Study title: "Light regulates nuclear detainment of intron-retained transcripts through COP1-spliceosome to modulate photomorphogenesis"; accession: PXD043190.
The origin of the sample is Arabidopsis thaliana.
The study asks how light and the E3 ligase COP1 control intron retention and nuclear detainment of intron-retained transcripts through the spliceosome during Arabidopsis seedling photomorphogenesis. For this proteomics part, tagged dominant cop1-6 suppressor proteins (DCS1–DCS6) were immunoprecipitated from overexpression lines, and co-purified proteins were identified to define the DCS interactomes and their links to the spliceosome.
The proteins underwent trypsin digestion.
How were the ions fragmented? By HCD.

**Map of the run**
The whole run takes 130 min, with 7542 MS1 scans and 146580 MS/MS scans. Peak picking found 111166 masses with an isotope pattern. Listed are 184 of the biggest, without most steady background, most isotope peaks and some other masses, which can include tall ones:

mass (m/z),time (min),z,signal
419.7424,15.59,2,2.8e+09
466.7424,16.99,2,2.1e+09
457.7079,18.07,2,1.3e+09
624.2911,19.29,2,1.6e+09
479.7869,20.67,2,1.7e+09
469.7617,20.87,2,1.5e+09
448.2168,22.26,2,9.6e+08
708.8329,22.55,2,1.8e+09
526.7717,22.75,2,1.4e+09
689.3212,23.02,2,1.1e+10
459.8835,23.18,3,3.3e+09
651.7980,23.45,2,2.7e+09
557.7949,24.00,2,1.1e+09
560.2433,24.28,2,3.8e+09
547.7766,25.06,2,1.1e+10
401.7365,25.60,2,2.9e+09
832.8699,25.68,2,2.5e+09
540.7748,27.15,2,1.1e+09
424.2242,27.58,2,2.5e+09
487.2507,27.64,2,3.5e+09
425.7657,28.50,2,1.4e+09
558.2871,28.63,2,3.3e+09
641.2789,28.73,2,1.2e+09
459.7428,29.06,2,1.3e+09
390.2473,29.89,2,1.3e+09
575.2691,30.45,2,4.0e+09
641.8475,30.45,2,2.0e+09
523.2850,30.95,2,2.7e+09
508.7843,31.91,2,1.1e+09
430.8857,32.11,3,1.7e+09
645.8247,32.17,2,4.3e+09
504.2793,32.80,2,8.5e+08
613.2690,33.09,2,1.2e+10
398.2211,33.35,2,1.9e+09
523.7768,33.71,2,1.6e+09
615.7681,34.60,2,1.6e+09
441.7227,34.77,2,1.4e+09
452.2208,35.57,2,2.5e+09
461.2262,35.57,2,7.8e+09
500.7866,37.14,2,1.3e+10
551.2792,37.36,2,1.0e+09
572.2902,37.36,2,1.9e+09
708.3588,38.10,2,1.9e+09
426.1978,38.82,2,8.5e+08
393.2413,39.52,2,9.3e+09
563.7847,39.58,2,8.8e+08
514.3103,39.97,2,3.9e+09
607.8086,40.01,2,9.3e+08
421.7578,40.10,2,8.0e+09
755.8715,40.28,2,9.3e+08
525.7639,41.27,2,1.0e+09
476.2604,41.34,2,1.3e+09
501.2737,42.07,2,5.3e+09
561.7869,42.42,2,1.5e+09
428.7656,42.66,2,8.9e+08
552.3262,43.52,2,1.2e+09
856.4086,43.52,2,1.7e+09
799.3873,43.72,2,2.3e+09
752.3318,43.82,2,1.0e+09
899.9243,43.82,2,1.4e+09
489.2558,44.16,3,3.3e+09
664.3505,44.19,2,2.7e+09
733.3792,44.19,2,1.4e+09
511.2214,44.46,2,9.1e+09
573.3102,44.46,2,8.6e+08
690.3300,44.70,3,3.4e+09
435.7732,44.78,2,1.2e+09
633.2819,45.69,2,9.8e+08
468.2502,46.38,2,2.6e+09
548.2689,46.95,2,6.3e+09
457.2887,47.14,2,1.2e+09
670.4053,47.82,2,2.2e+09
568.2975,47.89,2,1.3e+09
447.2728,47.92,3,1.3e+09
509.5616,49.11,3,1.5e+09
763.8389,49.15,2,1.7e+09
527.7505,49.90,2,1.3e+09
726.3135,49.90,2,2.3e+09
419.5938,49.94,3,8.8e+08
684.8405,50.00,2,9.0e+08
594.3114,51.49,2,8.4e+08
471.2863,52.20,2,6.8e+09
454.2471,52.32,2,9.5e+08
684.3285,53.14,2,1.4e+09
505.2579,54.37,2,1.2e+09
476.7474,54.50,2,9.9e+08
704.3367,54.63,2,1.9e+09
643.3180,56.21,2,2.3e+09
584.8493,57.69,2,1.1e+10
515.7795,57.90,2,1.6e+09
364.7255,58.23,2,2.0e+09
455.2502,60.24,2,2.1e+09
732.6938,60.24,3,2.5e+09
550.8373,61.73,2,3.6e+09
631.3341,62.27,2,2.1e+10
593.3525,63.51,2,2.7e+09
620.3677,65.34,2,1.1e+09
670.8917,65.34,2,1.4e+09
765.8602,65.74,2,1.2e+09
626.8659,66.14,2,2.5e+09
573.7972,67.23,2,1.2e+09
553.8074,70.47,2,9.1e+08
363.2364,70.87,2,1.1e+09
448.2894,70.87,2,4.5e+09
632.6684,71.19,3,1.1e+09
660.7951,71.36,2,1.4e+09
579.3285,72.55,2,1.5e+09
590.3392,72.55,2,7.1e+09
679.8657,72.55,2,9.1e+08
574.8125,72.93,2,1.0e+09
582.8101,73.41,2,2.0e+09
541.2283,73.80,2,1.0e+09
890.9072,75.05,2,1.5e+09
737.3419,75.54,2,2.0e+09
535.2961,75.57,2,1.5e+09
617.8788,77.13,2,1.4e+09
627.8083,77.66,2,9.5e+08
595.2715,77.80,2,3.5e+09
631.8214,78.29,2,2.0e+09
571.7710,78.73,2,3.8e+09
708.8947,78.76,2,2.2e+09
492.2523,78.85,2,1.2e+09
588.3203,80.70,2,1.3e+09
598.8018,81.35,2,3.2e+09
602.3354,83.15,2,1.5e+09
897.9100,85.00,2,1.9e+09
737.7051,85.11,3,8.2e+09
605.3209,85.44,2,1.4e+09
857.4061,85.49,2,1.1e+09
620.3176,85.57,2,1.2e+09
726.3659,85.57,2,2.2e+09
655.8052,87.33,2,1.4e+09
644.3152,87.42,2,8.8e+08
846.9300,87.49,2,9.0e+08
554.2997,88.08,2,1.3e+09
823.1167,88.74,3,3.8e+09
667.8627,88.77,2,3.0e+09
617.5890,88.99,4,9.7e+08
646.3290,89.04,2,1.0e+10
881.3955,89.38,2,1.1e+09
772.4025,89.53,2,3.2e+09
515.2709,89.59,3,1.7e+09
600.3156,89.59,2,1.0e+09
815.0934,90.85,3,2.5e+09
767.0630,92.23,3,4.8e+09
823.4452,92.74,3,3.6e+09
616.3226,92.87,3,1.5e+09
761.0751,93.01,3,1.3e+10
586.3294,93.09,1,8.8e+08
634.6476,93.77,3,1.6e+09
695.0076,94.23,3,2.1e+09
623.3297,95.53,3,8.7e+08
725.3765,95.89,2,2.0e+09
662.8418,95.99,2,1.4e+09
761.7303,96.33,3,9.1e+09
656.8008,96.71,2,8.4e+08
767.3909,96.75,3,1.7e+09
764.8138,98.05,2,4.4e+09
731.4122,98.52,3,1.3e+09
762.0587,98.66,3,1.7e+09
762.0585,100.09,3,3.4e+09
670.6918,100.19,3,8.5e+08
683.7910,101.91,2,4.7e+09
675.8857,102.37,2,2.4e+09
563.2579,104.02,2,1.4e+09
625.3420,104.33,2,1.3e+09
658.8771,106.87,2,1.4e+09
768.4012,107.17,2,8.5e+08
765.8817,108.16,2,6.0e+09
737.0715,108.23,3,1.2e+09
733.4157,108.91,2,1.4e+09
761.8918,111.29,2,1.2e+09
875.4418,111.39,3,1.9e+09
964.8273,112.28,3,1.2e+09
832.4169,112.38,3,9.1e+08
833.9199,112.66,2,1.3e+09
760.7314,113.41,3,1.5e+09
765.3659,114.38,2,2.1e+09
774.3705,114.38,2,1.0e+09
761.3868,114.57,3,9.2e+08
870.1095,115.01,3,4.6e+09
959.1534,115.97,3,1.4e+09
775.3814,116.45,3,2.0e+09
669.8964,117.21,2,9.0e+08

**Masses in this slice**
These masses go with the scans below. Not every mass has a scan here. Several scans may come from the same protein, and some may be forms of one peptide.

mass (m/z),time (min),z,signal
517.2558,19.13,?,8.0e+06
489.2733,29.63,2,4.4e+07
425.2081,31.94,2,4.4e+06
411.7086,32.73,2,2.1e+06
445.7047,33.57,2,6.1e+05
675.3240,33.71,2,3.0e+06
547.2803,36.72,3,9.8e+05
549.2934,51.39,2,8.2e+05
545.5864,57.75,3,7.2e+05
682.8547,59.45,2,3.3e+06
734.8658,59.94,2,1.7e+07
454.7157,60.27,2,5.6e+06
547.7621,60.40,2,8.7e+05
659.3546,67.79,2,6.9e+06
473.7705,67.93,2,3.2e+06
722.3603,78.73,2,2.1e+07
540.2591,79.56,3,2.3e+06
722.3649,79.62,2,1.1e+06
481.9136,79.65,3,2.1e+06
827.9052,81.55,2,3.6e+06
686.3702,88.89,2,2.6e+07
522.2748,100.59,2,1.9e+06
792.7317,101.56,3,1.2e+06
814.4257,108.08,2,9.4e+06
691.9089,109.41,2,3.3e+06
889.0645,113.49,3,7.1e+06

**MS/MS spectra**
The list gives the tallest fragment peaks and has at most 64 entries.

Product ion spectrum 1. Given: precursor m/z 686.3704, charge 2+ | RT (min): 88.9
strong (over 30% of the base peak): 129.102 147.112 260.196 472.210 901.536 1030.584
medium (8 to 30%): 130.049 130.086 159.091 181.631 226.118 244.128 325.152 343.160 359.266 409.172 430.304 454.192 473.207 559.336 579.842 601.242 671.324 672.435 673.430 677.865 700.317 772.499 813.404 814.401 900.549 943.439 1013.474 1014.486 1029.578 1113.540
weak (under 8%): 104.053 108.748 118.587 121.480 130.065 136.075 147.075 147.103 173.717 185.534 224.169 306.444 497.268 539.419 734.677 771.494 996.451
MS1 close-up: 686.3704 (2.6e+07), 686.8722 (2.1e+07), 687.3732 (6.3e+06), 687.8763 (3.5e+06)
Peak annotations: y1 +K = 147.112; y2 +L = 260.196; y3 +V = 359.266; y4 +A = 430.304; y5 +E = 559.336; y6 +L = 672.435; y7 +V = 771.494; y8 +E = 900.549; y9 +E = 1029.578; b3 +[+42.0106]-GDK = 343.160; b4 +E = 472.210; b5 +E = 601.242; b6 +V = 700.317; b7 +L = 813.404; b9 +EA = 1013.474; y1-H2O = 129.102; y1-NH3 = 130.086; b3-H2O = 325.152; b4-H2O = 454.192; b9-NH3 = 996.451; p-NH3²⁺ = 677.865; int(DK) = 244.128
ID: [+42.0106]-GDKEEVLEAVLK - 0.99

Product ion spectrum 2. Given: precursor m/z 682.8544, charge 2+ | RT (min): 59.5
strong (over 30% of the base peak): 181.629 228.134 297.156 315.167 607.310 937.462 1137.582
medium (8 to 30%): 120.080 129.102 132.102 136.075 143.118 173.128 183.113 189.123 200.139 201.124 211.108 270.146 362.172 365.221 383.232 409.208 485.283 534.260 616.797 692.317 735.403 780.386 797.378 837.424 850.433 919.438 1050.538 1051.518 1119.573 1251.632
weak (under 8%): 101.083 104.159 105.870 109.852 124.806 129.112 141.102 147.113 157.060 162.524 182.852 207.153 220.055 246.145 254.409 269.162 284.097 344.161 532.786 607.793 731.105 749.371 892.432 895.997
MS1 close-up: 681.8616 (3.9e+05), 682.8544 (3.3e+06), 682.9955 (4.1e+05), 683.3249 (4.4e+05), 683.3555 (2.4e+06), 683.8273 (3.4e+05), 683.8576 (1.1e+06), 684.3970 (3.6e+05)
Peak annotations: y1 +L = 132.102; y2 +G = 189.123; y3 +G = 246.145; y4 +Y = 409.208; y6 +PT = 607.310; y7 +K = 735.403; y8 +D = 850.433; y9 +S = 937.462; y10 +I = 1050.538; y11 +S = 1137.582; y12 +N = 1251.632; b2 +IN = 228.134; b3 +S = 315.167; b10 = 1119.573; b2-NH3 = 211.108; b3-H2O = 297.156; a2 = 200.139; int(SI-CO) = 173.128; int(SI-H2O) = 183.113; int(SI) = 201.124; int(PTY-H2O) = 344.161; int(PTY) = 362.172; imm(Y) = 136.075
ID: INSISDKPTYGGL - 0.99

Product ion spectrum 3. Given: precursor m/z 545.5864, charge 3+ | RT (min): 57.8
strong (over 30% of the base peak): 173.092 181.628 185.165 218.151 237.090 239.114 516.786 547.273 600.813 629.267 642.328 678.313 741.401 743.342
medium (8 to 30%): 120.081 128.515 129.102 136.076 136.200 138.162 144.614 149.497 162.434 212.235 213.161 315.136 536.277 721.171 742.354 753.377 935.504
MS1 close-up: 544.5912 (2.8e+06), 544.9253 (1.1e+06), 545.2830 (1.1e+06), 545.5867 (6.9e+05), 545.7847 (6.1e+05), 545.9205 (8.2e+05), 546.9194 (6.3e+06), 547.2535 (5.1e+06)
Peak annotations: y2 +AK = 218.151; y5 +AEE = 547.273; y6 +M = 678.313; b2 +TH = 239.114; b5 +FNE = 629.267; b5²⁺ = 315.136; b6 +L = 742.354; y1-H2O = 129.102; imm(F) = 120.081
ID: THFNELSQMAEEAK - 0.90

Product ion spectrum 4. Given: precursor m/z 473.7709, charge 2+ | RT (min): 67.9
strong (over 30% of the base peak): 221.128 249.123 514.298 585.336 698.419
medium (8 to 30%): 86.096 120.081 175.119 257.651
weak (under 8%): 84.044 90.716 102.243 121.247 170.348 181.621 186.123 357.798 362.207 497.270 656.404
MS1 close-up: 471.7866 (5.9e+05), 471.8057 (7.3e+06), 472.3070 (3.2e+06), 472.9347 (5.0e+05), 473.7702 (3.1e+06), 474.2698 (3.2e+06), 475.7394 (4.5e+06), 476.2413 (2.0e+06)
Peak annotations: y1 +R = 175.119; y4 +PLE = 514.298; y4²⁺ = 257.651; y5 +A = 585.336; y6 +L = 698.419; b2 +TF = 249.123; b3 +L = 362.207; y4-NH3 = 497.270; a2 = 221.128; imm(E-H2O) = 84.044; imm(L/I) = 86.096; imm(F) = 120.081
ID: TFLAPLER - 0.99

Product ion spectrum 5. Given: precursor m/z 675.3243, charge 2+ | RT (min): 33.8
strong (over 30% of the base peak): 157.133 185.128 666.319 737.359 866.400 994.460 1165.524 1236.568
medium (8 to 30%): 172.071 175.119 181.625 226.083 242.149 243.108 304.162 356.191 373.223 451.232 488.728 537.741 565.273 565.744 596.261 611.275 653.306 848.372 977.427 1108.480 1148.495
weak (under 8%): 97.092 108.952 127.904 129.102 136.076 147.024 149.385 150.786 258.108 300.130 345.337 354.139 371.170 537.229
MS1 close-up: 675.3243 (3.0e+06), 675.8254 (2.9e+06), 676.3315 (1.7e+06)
Peak annotations: y1 +R = 175.119; y2 +E = 304.162; y3 +F = 451.232; y4 +N = 565.273; y5 +T = 666.319; y6 +A = 737.359; y7 +E = 866.400; y8 +Q = 994.460; y10 +GN = 1165.524; y11 +A = 1236.568; b2 +IA = 185.128; b3 +G = 242.149; b4 +N = 356.191; y8-NH3 = 977.427; y8-H2O²⁺ = 488.728; y10-NH3 = 1148.495; b6-NH3 = 596.261; a2 = 157.133; int(GN) = 172.071; int(NQ) = 243.108; int(QE) = 258.108; int(GNQ) = 300.130; int(AGNQ) = 371.170
ID: IAGNQEATNFER - 0.99

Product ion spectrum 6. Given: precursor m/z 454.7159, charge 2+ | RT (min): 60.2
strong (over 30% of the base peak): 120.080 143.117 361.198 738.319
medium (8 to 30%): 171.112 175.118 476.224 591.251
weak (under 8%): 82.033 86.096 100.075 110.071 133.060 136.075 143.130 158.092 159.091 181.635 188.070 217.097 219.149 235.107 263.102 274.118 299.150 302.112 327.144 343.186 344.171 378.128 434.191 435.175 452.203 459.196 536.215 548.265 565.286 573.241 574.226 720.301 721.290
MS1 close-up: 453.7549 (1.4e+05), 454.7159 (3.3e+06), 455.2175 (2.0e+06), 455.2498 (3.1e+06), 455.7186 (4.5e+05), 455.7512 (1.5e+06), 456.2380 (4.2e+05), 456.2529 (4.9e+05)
Peak annotations: y1 +R = 175.118; y2 +W = 361.198; y3 +D = 476.224; y4 +D = 591.251; y5 +F = 738.319; b2 +AV = 171.112; y1-NH3 = 158.092; y2-H2O = 343.186; y2-NH3 = 344.171; y3-NH3 = 459.196; y4-H2O = 573.241; y4-NH3 = 574.226; y5-NH3 = 721.290; a2 = 143.117; int(FD-CO) = 235.107; int(FD) = 263.102; int(DW-CO) = 274.118; int(DW) = 302.112; int(FDD) = 378.128; imm(F) = 120.080; imm(W) = 159.091
ID: AVFDDWR - 0.99

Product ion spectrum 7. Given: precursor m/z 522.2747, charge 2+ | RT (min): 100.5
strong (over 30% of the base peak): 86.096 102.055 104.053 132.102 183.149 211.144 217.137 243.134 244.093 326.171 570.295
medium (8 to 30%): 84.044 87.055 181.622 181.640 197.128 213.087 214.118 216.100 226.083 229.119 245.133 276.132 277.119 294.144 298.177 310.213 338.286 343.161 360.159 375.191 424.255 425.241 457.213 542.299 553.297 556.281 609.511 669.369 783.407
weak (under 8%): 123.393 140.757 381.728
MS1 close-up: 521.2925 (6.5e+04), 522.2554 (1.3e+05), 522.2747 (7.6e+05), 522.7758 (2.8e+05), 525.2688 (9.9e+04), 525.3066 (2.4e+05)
Peak annotations: y1 +L = 132.102; y3 +NE = 375.191; b2 +MI = 245.133; b3 +D = 360.159; b4 +P = 457.213; b5 +I = 570.295; b6 +V = 669.369; b7 +N = 783.407; y2-H2O = 243.134; a2 = 217.137; a5 = 542.299; int(PI-CO) = 183.149; int(PI) = 211.144; int(DP) = 213.087; int(VN) = 214.118; int(NE-CO) = 216.100; int(NE-H2O) = 226.083; int(ID) = 229.119; int(NE) = 244.093; int(PIV) = 310.213; int(IDP) = 326.171; int(VNE) = 343.161; int(PIVN) = 424.255; int(DPIV) = 425.241; int(PIVNE) = 553.297; imm(E-H2O) = 84.044; imm(L/I) = 86.096; imm(N) = 87.055; imm(E) = 102.055; imm(M) = 104.053
ID: MIDPIVNEL - 0.99

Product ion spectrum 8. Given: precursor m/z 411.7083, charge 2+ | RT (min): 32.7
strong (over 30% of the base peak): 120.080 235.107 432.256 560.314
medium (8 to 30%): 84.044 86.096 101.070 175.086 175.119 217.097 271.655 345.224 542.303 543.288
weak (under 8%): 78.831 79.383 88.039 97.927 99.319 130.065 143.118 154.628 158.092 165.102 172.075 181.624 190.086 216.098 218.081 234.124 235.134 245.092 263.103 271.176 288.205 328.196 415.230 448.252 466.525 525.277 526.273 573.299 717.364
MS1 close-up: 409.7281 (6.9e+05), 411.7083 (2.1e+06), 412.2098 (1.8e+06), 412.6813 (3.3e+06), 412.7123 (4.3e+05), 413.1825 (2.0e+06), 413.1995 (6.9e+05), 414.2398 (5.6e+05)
Peak annotations: y1 +R = 175.119; y2 +L = 288.205; y3 +G = 345.224; y4 +S = 432.256; y5 +Q = 560.314; b2 +DF = 263.103; y1-NH3 = 158.092; y2-NH3 = 271.176; y3-NH3 = 328.196; y4-NH3 = 415.230; y5-H2O = 542.303; y5-NH3 = 543.288; y5-H2O²⁺ = 271.655; b2-H2O = 245.092; a1 = 88.039; a2 = 235.107; int(QS) = 216.098; imm(Q-NH3) = 84.044; imm(L/I) = 86.096; imm(Q) = 101.070; imm(F) = 120.080
ID: DFQSGLR - 0.99

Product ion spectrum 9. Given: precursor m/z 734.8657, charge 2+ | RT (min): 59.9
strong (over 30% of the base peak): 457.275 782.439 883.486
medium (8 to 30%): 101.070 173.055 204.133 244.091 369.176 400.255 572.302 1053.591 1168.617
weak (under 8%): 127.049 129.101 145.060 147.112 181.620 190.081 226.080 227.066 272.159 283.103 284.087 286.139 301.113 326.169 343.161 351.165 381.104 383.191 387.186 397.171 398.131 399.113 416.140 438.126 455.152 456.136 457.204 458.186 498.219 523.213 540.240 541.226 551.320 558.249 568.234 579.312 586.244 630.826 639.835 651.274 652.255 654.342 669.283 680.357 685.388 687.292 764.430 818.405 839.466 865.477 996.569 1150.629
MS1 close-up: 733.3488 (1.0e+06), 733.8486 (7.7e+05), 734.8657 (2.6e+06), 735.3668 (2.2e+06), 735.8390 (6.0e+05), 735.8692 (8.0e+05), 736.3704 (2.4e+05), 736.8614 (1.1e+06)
Peak annotations: y1 +K = 147.112; y2 +G = 204.133; y4 +PV = 400.255; y5 +G = 457.275; y6 +D = 572.302; y7 +L = 685.388; y8 +P = 782.439; y9 +T = 883.486; y10 +L = 996.569; y11 +G = 1053.591; y12 +D = 1168.617; b2 +GD = 173.055; b3 +Q = 301.113; b4 +D = 416.140; b6 +GL = 586.244; b7 +T = 687.292; y1-H2O = 129.101; y8-H2O = 764.430; y9-H2O = 865.477; y13-H2O²⁺ = 639.835; b3-H2O = 283.103; b3-NH3 = 284.087; b4-H2O = 398.131; b4-NH3 = 399.113; b5-H2O = 455.152; b5-NH3 = 456.136; b6-H2O = 568.234; b7-H2O = 669.283; a2 = 145.060; a6 = 558.249; int(DQ) = 244.091; int(GLT) = 272.159; int(DGL) = 286.139; int(PLD) = 326.169; int(DGPV) = 369.176; int(PLDG) = 383.191; int(DGLT) = 387.186; int(PLDGPV) = 579.312; imm(Q) = 101.070
ID: GDQDGLTPLDGPVGK - 0.99

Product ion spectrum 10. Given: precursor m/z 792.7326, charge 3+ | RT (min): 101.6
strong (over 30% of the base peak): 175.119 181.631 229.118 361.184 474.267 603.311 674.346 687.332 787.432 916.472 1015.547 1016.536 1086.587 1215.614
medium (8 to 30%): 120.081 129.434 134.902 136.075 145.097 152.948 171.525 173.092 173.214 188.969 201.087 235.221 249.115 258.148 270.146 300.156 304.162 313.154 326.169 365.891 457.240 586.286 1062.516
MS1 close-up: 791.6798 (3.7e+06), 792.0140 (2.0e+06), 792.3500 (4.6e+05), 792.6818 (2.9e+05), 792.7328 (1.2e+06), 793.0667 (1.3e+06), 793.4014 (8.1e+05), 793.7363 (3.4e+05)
Peak annotations: y1 +R = 175.119; y2 +E = 304.162; y3 +G = 361.184; y4 +I = 474.267; y5 +E = 603.311; y6 +A = 674.346; y7 +L = 787.432; y8 +E = 916.472; y9 +V = 1015.547; y10 +A = 1086.587; y11 +E = 1215.614; b2 +TA = 173.092; b13 = 1062.516; y4-NH3 = 457.240; y5-NH3 = 586.286; b8-H2O = 687.332; a2 = 145.097; int(EA) = 201.087; int(VE) = 229.118; int(VEA) = 300.156
ID: TASSSATVSGGGVVEAVELAEIGER - 0.99

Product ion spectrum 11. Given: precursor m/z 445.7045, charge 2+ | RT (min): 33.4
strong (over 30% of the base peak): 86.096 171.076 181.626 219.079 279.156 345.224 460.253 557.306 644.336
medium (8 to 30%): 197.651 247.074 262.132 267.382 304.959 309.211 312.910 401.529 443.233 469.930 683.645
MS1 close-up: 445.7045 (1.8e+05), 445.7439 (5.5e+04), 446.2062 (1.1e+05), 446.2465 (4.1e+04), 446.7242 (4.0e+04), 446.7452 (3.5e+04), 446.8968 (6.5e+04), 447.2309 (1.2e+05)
Peak annotations: y3 +GLR = 345.224; y4 +D = 460.253; y5 +P = 557.306; y5²⁺ = 279.156; y6 +S = 644.336; b2 +DM = 247.074; a2 = 219.079; imm(L/I) = 86.096
ID: DMSPDGLR - 0.99

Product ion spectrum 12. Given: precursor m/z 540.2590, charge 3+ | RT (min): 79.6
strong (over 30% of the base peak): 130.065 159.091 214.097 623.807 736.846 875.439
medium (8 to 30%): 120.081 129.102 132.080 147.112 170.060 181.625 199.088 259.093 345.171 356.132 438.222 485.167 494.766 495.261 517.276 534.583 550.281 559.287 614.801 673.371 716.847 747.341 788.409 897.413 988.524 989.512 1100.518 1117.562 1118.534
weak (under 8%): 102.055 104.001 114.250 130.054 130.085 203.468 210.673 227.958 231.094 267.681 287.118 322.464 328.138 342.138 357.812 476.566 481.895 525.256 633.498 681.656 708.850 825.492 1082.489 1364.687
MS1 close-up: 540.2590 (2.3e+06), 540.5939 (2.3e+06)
Peak annotations: y1 +K = 147.112; y4 +PSW = 517.276; y5 +R = 673.371; y6 +D = 788.409; y7 +S = 875.439; y7²⁺ = 438.222; y8 +I = 988.524; y8²⁺ = 494.766; y9 +E = 1117.562; y9²⁺ = 559.287; y10²⁺ +E = 623.807; y11²⁺ +W = 716.847; b11²⁺ = 736.846; y1-H2O = 129.102; y1-NH3 = 130.085; y9-H2O²⁺ = 550.281; y10-H2O²⁺ = 614.801; a2 = 345.171; p-NH3³⁺ = 534.583; int(EE) = 259.093; imm(E) = 102.055; imm(W) = 159.091
ID: WWEEISDRPSWK - 0.99

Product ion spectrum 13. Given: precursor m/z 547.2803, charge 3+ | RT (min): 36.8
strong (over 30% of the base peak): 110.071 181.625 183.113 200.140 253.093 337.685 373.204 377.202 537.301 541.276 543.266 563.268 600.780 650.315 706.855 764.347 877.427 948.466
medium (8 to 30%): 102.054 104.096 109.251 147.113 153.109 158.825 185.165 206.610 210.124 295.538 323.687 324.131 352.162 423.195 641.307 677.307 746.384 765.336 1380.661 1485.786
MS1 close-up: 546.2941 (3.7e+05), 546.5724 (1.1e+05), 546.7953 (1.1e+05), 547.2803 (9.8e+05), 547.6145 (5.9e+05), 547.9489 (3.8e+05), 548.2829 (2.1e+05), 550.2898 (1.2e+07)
Peak annotations: y1 +K = 147.113; y3 +TE = 377.202; y5 +GE = 563.268; y6 +N = 677.307; y7 +S = 764.347; y8 +L = 877.427; y9 +A = 948.466; y10²⁺ +H = 543.266; y11²⁺ +D = 600.780; y12²⁺ +V = 650.315; y13²⁺ +I = 706.855; y12-H2O²⁺ = 641.307; b2-H2O = 210.124; b5-H2O = 537.301; b6-H2O²⁺ = 337.685; b7-NH3 = 746.384; b7-H2O²⁺ = 373.204; a2 = 200.140; p-H2O³⁺ = 541.276; int(DH) = 253.093; int(DHA) = 324.131; int(VDH) = 352.162; imm(E) = 102.054; imm(H) = 110.071
ID: QVIVDHALSNGETEK - 0.99

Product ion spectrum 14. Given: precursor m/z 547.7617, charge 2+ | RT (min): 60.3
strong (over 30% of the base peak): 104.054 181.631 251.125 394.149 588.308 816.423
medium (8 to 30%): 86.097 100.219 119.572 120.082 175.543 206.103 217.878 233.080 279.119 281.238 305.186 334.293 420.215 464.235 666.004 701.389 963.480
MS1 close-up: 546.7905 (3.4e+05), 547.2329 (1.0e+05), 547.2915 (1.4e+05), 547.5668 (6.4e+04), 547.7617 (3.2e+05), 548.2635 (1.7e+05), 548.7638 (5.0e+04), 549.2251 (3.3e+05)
Peak annotations: y3 +GTK = 305.186; y4 +D = 420.215; y6 +PA = 588.308; y7 +I = 701.389; y8 +D = 816.423; y9 +F = 963.480; b2 +MF = 279.119; b3 +D = 394.149; a2 = 251.125; imm(L/I) = 86.097; imm(M) = 104.054; imm(F) = 120.082
ID: MFDIPADGTK - 0.99

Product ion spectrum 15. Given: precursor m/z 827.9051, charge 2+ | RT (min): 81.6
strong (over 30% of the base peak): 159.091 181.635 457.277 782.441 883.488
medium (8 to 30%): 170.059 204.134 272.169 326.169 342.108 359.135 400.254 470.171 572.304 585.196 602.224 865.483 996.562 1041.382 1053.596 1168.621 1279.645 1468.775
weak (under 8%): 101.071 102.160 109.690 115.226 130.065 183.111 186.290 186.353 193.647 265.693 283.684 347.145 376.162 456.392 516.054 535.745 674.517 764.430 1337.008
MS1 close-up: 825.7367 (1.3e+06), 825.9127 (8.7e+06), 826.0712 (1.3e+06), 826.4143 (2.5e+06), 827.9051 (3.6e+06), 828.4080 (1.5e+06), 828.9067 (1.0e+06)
Compared with scan 9, this peptide measures about 186.08 Da heavier. Shared peaks include that scan's y2, y4, y5, y6, y8, y9, y11 and y12. Shifted by that mass: that scan's b2 to 359.135 (b3 here), b4 to 602.224 (b5 here).
Peak annotations: y2 +GK = 204.134; y4 +PV = 400.254; y5 +G = 457.277; y6 +D = 572.304; y8 +PL = 782.441; y9 +T = 883.488; y11 +GL = 1053.596; y12 +D = 1168.621; b3 +WGD = 359.135; b5 +QD = 602.224; y8-H2O = 764.430; y9-H2O = 865.483; y13-NH3 = 1279.645; b4-NH3 = 470.171; b5-NH3 = 585.196; int(PLD) = 326.169; imm(Q) = 101.071; imm(W) = 159.091
ID: WGDQDGLTPLDGPVGK - 0.99

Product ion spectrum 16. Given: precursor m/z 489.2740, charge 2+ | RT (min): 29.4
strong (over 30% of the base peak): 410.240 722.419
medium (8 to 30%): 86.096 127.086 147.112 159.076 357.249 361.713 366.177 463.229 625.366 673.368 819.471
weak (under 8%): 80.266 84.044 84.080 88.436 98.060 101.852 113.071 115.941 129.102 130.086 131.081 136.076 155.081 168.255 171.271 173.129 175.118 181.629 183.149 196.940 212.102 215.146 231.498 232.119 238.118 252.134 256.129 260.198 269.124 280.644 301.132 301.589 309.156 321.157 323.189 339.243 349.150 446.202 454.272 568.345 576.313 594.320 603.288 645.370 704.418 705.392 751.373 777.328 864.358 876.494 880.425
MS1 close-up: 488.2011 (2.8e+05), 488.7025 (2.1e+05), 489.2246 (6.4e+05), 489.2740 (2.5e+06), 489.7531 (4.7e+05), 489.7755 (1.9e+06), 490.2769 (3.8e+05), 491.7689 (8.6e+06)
Peak annotations: y1 +K = 147.112; y2 +I = 260.198; y3 +P = 357.249; y5 +PN = 568.345; y6 +G = 625.366; y7 +P = 722.419; y7²⁺ = 361.713; y8 +P = 819.471; y8²⁺ = 410.240; y9 +G = 876.494; b2 +TG = 159.076; b3 +P = 256.129; y1-H2O = 129.102; y1-NH3 = 130.086; y7-NH3 = 705.392; b3-H2O = 238.118; b7-H2O = 603.288; a2 = 131.081; int(GP-CO) = 127.086; int(GP) = 155.081; int(PN) = 212.102; int(GPP) = 252.134; int(GPN) = 269.124; int(PNP) = 309.156; int(PGPN) = 366.177; int(PPGPN) = 463.229; int(PGPNPI) = 576.313; imm(K-NH3) = 84.080; imm(L/I) = 86.096
ID: TGPPGPNPIK - 0.99

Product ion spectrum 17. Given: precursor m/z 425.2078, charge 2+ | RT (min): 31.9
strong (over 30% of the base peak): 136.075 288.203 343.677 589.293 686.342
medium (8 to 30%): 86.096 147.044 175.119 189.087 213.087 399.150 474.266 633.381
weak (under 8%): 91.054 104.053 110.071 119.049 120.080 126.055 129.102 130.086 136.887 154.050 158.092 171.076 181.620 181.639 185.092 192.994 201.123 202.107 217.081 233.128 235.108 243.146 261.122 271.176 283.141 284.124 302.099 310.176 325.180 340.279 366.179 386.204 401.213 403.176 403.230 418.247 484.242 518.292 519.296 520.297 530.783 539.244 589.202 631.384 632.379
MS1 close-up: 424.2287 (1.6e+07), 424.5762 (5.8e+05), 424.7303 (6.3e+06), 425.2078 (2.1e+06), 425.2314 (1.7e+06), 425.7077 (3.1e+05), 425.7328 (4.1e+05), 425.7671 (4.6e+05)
Peak annotations: y1 +R = 175.119; y2 +L = 288.203; y3 +D = 403.230; y4 +A = 474.266; y5 +D = 589.293; y6 +P = 686.342; y6²⁺ = 343.677; b2 +YP = 261.122; y1-NH3 = 158.092; y2-NH3 = 271.176; y3-NH3 = 386.204; a2 = 233.128; int(PD-CO) = 185.092; int(PD) = 213.087; int(PDA) = 284.124; int(DAD) = 302.099; int(PDAD) = 399.150; imm(L/I) = 86.096; imm(Y) = 136.075
ID: YPDADLR - 0.99

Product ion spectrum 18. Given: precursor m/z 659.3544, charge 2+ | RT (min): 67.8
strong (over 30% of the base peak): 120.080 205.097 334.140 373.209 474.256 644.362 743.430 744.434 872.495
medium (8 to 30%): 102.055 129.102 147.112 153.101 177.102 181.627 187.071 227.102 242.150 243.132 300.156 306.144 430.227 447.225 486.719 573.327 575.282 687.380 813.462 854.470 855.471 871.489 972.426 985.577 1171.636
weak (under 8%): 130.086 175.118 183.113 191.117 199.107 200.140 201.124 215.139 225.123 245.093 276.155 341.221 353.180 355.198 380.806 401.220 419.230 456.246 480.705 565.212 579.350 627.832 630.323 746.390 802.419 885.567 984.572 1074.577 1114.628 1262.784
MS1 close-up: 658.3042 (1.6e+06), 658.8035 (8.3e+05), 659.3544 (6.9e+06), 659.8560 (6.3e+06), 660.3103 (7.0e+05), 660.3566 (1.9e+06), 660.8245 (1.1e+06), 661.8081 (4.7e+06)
Peak annotations: y1 +K = 147.112; y2 +E = 276.155; y3 +P = 373.209; y4 +T = 474.256; y5 +V = 573.327; y6 +A = 644.362; y7 +V = 743.430; y8 +Q = 871.489; y9 +L = 984.572; b2 +FG = 205.097; b3 +E = 334.140; b4 +L = 447.225; b5 +Q = 575.282; y1-H2O = 129.102; y1-NH3 = 130.086; y3-H2O = 355.198; y4-H2O = 456.246; y8-NH3 = 854.470; a2 = 177.102; a3 = 306.144; a4 = 419.230; int(VT-H2O) = 183.113; int(GE) = 187.071; int(TP) = 199.107; int(VT) = 201.124; int(EL-CO) = 215.139; int(EL-H2O) = 225.123; int(PE) = 227.102; int(LQ) = 242.150; int(EL) = 243.132; int(GEL) = 300.156; int(LQV) = 341.221; imm(E) = 102.055; imm(F) = 120.080
ID: FGELQVAVTPEK - 0.99

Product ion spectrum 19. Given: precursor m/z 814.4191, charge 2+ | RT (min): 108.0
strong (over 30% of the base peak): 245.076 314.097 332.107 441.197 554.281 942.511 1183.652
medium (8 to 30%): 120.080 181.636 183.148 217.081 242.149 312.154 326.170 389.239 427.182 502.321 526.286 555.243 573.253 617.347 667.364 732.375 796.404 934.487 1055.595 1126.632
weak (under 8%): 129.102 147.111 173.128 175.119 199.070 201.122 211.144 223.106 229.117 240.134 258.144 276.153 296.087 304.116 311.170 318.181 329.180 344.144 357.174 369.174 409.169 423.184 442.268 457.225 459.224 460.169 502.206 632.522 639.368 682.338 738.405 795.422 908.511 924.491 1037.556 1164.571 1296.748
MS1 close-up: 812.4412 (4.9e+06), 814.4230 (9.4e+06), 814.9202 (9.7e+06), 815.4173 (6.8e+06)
Peak annotations: y1 +K = 147.111; y2 +E = 276.153; y3 +I = 389.239; y4 +L = 502.321; y5 +D = 617.347; y6 +D = 732.375; y8 +PI = 942.511; y9 +L = 1055.595; y10 +A = 1126.632; y11 +G = 1183.652; b2 +DE = 245.076; b3 +S = 332.107; b6 +IGA = 573.253; y1-H2O = 129.102; y2-H2O = 258.144; y8-H2O = 924.491; b3-H2O = 314.097; b4-H2O = 427.182; b6-H2O = 555.243; a2 = 217.081; a3 = 304.116; int(SI-CO) = 173.128; int(LP-CO) = 183.148; int(SI) = 201.122; int(LP) = 211.144; int(ID) = 229.117; int(IGA) = 242.149; int(PID) = 326.170; int(SIGA) = 329.180; int(IDD) = 344.144; int(PIDD) = 441.197; int(IDDL) = 457.225; int(PIDDL) = 554.281; int(PIDDLI) = 667.364
ID: DESIGALPIDDLIEK - 0.90

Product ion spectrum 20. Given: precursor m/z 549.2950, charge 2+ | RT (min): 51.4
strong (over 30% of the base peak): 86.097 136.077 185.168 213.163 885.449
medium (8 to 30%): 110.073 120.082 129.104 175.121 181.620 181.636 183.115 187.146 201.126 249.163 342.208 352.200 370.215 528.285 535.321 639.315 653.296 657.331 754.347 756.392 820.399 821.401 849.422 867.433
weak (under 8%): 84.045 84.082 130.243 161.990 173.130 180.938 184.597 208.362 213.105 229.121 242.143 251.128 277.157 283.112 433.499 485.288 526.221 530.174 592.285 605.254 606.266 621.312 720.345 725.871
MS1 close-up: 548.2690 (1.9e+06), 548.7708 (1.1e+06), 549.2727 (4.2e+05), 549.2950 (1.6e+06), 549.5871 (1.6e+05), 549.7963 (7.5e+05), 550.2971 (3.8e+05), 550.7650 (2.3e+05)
Peak annotations: y3 +HTL = 370.215; y5 +GT = 528.285; y6 +E = 657.331; y7 +V = 756.392; y8 +E = 885.449; b2 +LV = 213.163; b3 +E = 342.208; y3-H2O = 352.200; y6-H2O = 639.315; y8-H2O = 867.433; a2 = 185.168; int(VE-CO) = 201.126; int(VE) = 229.121; imm(E-H2O) = 84.045; imm(L/I) = 86.097; imm(H) = 110.073
ID: LVEVEGTHTL - 0.95

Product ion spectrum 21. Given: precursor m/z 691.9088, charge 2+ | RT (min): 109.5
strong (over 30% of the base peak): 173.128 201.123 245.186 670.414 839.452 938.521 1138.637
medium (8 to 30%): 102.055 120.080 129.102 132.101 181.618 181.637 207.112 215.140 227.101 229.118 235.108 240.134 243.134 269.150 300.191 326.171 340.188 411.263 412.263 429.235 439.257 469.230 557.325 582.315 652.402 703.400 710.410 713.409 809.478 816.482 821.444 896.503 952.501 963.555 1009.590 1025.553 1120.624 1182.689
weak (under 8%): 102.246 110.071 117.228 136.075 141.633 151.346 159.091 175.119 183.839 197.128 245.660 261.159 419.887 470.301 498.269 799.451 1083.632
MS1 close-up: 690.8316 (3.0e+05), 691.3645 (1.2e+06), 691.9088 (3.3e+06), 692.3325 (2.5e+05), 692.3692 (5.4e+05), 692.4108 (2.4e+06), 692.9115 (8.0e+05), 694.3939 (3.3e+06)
Peak annotations: y1 +L = 132.101; y2 +I = 245.186; y6 = 713.409; y9 +EKL = 1083.632; y10 +V = 1182.689; b2 +SL = 201.123; b3 +V = 300.191; b4 +E = 429.235; b5 +K = 557.325; b6 +L = 670.414; b8 +PE = 896.503; b9 +L = 1009.590; b10 +E = 1138.637; b6-H2O = 652.402; b10-H2O = 1120.624; a2 = 173.128; int(EL-CO) = 215.140; int(PE) = 227.101; int(VE) = 229.118; int(EL) = 243.134; int(LPE) = 340.188; int(PELE) = 469.230; int(PELEI) = 582.315; imm(E) = 102.055
ID: SLVEKLPELEIL - 0.99

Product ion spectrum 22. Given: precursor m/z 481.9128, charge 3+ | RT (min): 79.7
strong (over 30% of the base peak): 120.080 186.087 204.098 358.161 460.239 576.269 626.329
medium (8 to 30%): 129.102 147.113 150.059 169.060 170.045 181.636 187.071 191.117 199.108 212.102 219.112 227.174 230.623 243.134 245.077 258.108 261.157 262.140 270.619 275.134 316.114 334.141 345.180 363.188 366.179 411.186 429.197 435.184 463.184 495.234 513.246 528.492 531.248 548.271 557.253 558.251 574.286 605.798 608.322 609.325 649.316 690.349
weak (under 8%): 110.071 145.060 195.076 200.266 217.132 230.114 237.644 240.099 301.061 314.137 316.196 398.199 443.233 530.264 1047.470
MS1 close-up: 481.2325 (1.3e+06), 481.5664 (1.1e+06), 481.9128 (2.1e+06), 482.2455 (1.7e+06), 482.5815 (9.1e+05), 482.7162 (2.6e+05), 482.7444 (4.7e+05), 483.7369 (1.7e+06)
Peak annotations: y1 +K = 147.113; y2 +D = 262.140; y3 +T = 363.188; y4 +P = 460.239; y4²⁺ = 230.623; y5 +N = 574.286; b3 +EVH = 366.179; b4 +F = 513.246; b5 +L = 626.329; b11²⁺ = 649.316; y1-H2O = 129.102; y3-H2O = 345.180; y5-NH3 = 557.253; b4-H2O = 495.234; int(PTD) = 314.137; imm(H) = 110.071; imm(F) = 120.080
ID: EVHFLPFNPTDK - 0.99

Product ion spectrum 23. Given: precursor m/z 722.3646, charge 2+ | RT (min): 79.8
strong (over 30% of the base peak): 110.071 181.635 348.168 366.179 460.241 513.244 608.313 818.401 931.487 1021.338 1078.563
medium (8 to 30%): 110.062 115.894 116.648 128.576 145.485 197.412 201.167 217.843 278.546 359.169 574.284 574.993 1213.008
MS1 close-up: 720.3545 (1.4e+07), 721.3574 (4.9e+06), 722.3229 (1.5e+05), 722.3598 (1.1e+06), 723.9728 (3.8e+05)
The same neutral mass as scan 22, at another charge and at about the same time. The peaks in common include scan 22's b3, b4, y4 and y5.
Peak annotations: y4 = 460.241; y5 +N = 574.284; y7 +PF = 818.401; y8 +L = 931.487; y9 +F = 1078.563; y10²⁺ +H = 608.313; b3 +EVH = 366.179; b4 +F = 513.244; b3-H2O = 348.168; int(PFN) = 359.169; imm(H) = 110.071
ID: EVHFLPFNPTDK - 0.99

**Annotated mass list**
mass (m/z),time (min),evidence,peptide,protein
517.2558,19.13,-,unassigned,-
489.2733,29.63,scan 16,TGPPGPNPIK,CLD1
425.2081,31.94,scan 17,YPDADLR,At1g16860
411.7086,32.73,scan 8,DFQSGLR,At1g16860
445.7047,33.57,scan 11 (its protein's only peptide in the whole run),DMSPDGLR,VPS36 (rests on one peptide)
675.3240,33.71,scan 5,IAGNQEATNFER,At1g78180
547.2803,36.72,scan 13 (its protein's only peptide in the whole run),QVIVDHALSNGETEK,PAL2 (rests on one peptide)
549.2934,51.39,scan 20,LVEVEGTHTL,SKS6 (A0A178W7S3)
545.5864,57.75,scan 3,THFNELSQMAEEAK,AHA11
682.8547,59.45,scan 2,INSISDKPTYGGL,SKS6 (A0A178W7S3)
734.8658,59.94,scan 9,GDQDGLTPLDGPVGK,CLD1
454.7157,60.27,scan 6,AVFDDWR,CLD1
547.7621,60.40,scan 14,MFDIPADGTK,At1g16860
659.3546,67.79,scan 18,FGELQVAVTPEK,hypothetical protein (A0A178UAG3)
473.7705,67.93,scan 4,TFLAPLER,At1g78180
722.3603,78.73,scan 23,EVHFLPFNPTDK,AHA11 (or a close relative)
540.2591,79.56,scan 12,WWEEISDRPSWK,GSTF12
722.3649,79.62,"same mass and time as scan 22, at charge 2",EVHFLPFNPTDK,AHA11 (or a close relative)
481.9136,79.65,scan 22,EVHFLPFNPTDK,AHA11 (or a close relative)
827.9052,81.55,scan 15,WGDQDGLTPLDGPVGK,CLD1
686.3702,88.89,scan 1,[+42.0106]-GDKEEVLEAVLK,AHA11
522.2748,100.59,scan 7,MIDPIVNEL,At1g03680
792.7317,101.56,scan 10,TASSSATVSGGGVVEAVELAEIGER,CLD1
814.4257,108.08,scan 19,DESIGALPIDDLIEK,AHA11
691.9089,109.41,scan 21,SLVEKLPELEIL,hypothetical protein (A0A178UAG3)
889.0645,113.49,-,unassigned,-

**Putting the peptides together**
- Scans 1, 3, 19, 22 and 23: 4 peptides of ATPase 11, plasma membrane-type (AHA11, Q9LV11). These scans cover residues 2-13, 398-409, 547-561 and 905-918 of its 956 residues. 1 of the peptides could also come from a close relative.
- Scans 2 and 20: 2 peptides of SKS6 (AXX17_At1g38570, A0A178W7S3). These scans cover residues 236-245 and 394-406 of its 542 residues.
- Scans 4 and 5: 2 peptides of Probable mitochondrial adenine nucleotide transporter BTL2 (At1g78180, Q9C9R4). These scans cover residues 140-147 and 209-220 of its 418 residues.
- Scans 6, 9, 10, 15 and 16: 5 peptides of Alpha/beta-Hydrolases superfamily protein (CLD1, F4KBJ3). These scans cover residues 39-63, 211-217, 291-300 and 313-328 of its 374 residues.
- Scans 8, 14 and 17: 3 peptides of Uncharacterized membrane protein At1g16860 (At1g16860, Q9FZ45). These scans cover residues 51-60, 270-276 and 350-356 of its 474 residues.
- Scans 18 and 21: 2 peptides of hypothetical protein (AXX17_At5g34440, A0A178UAG3). These scans cover residues 142-153 and 220-231 of its 309 residues.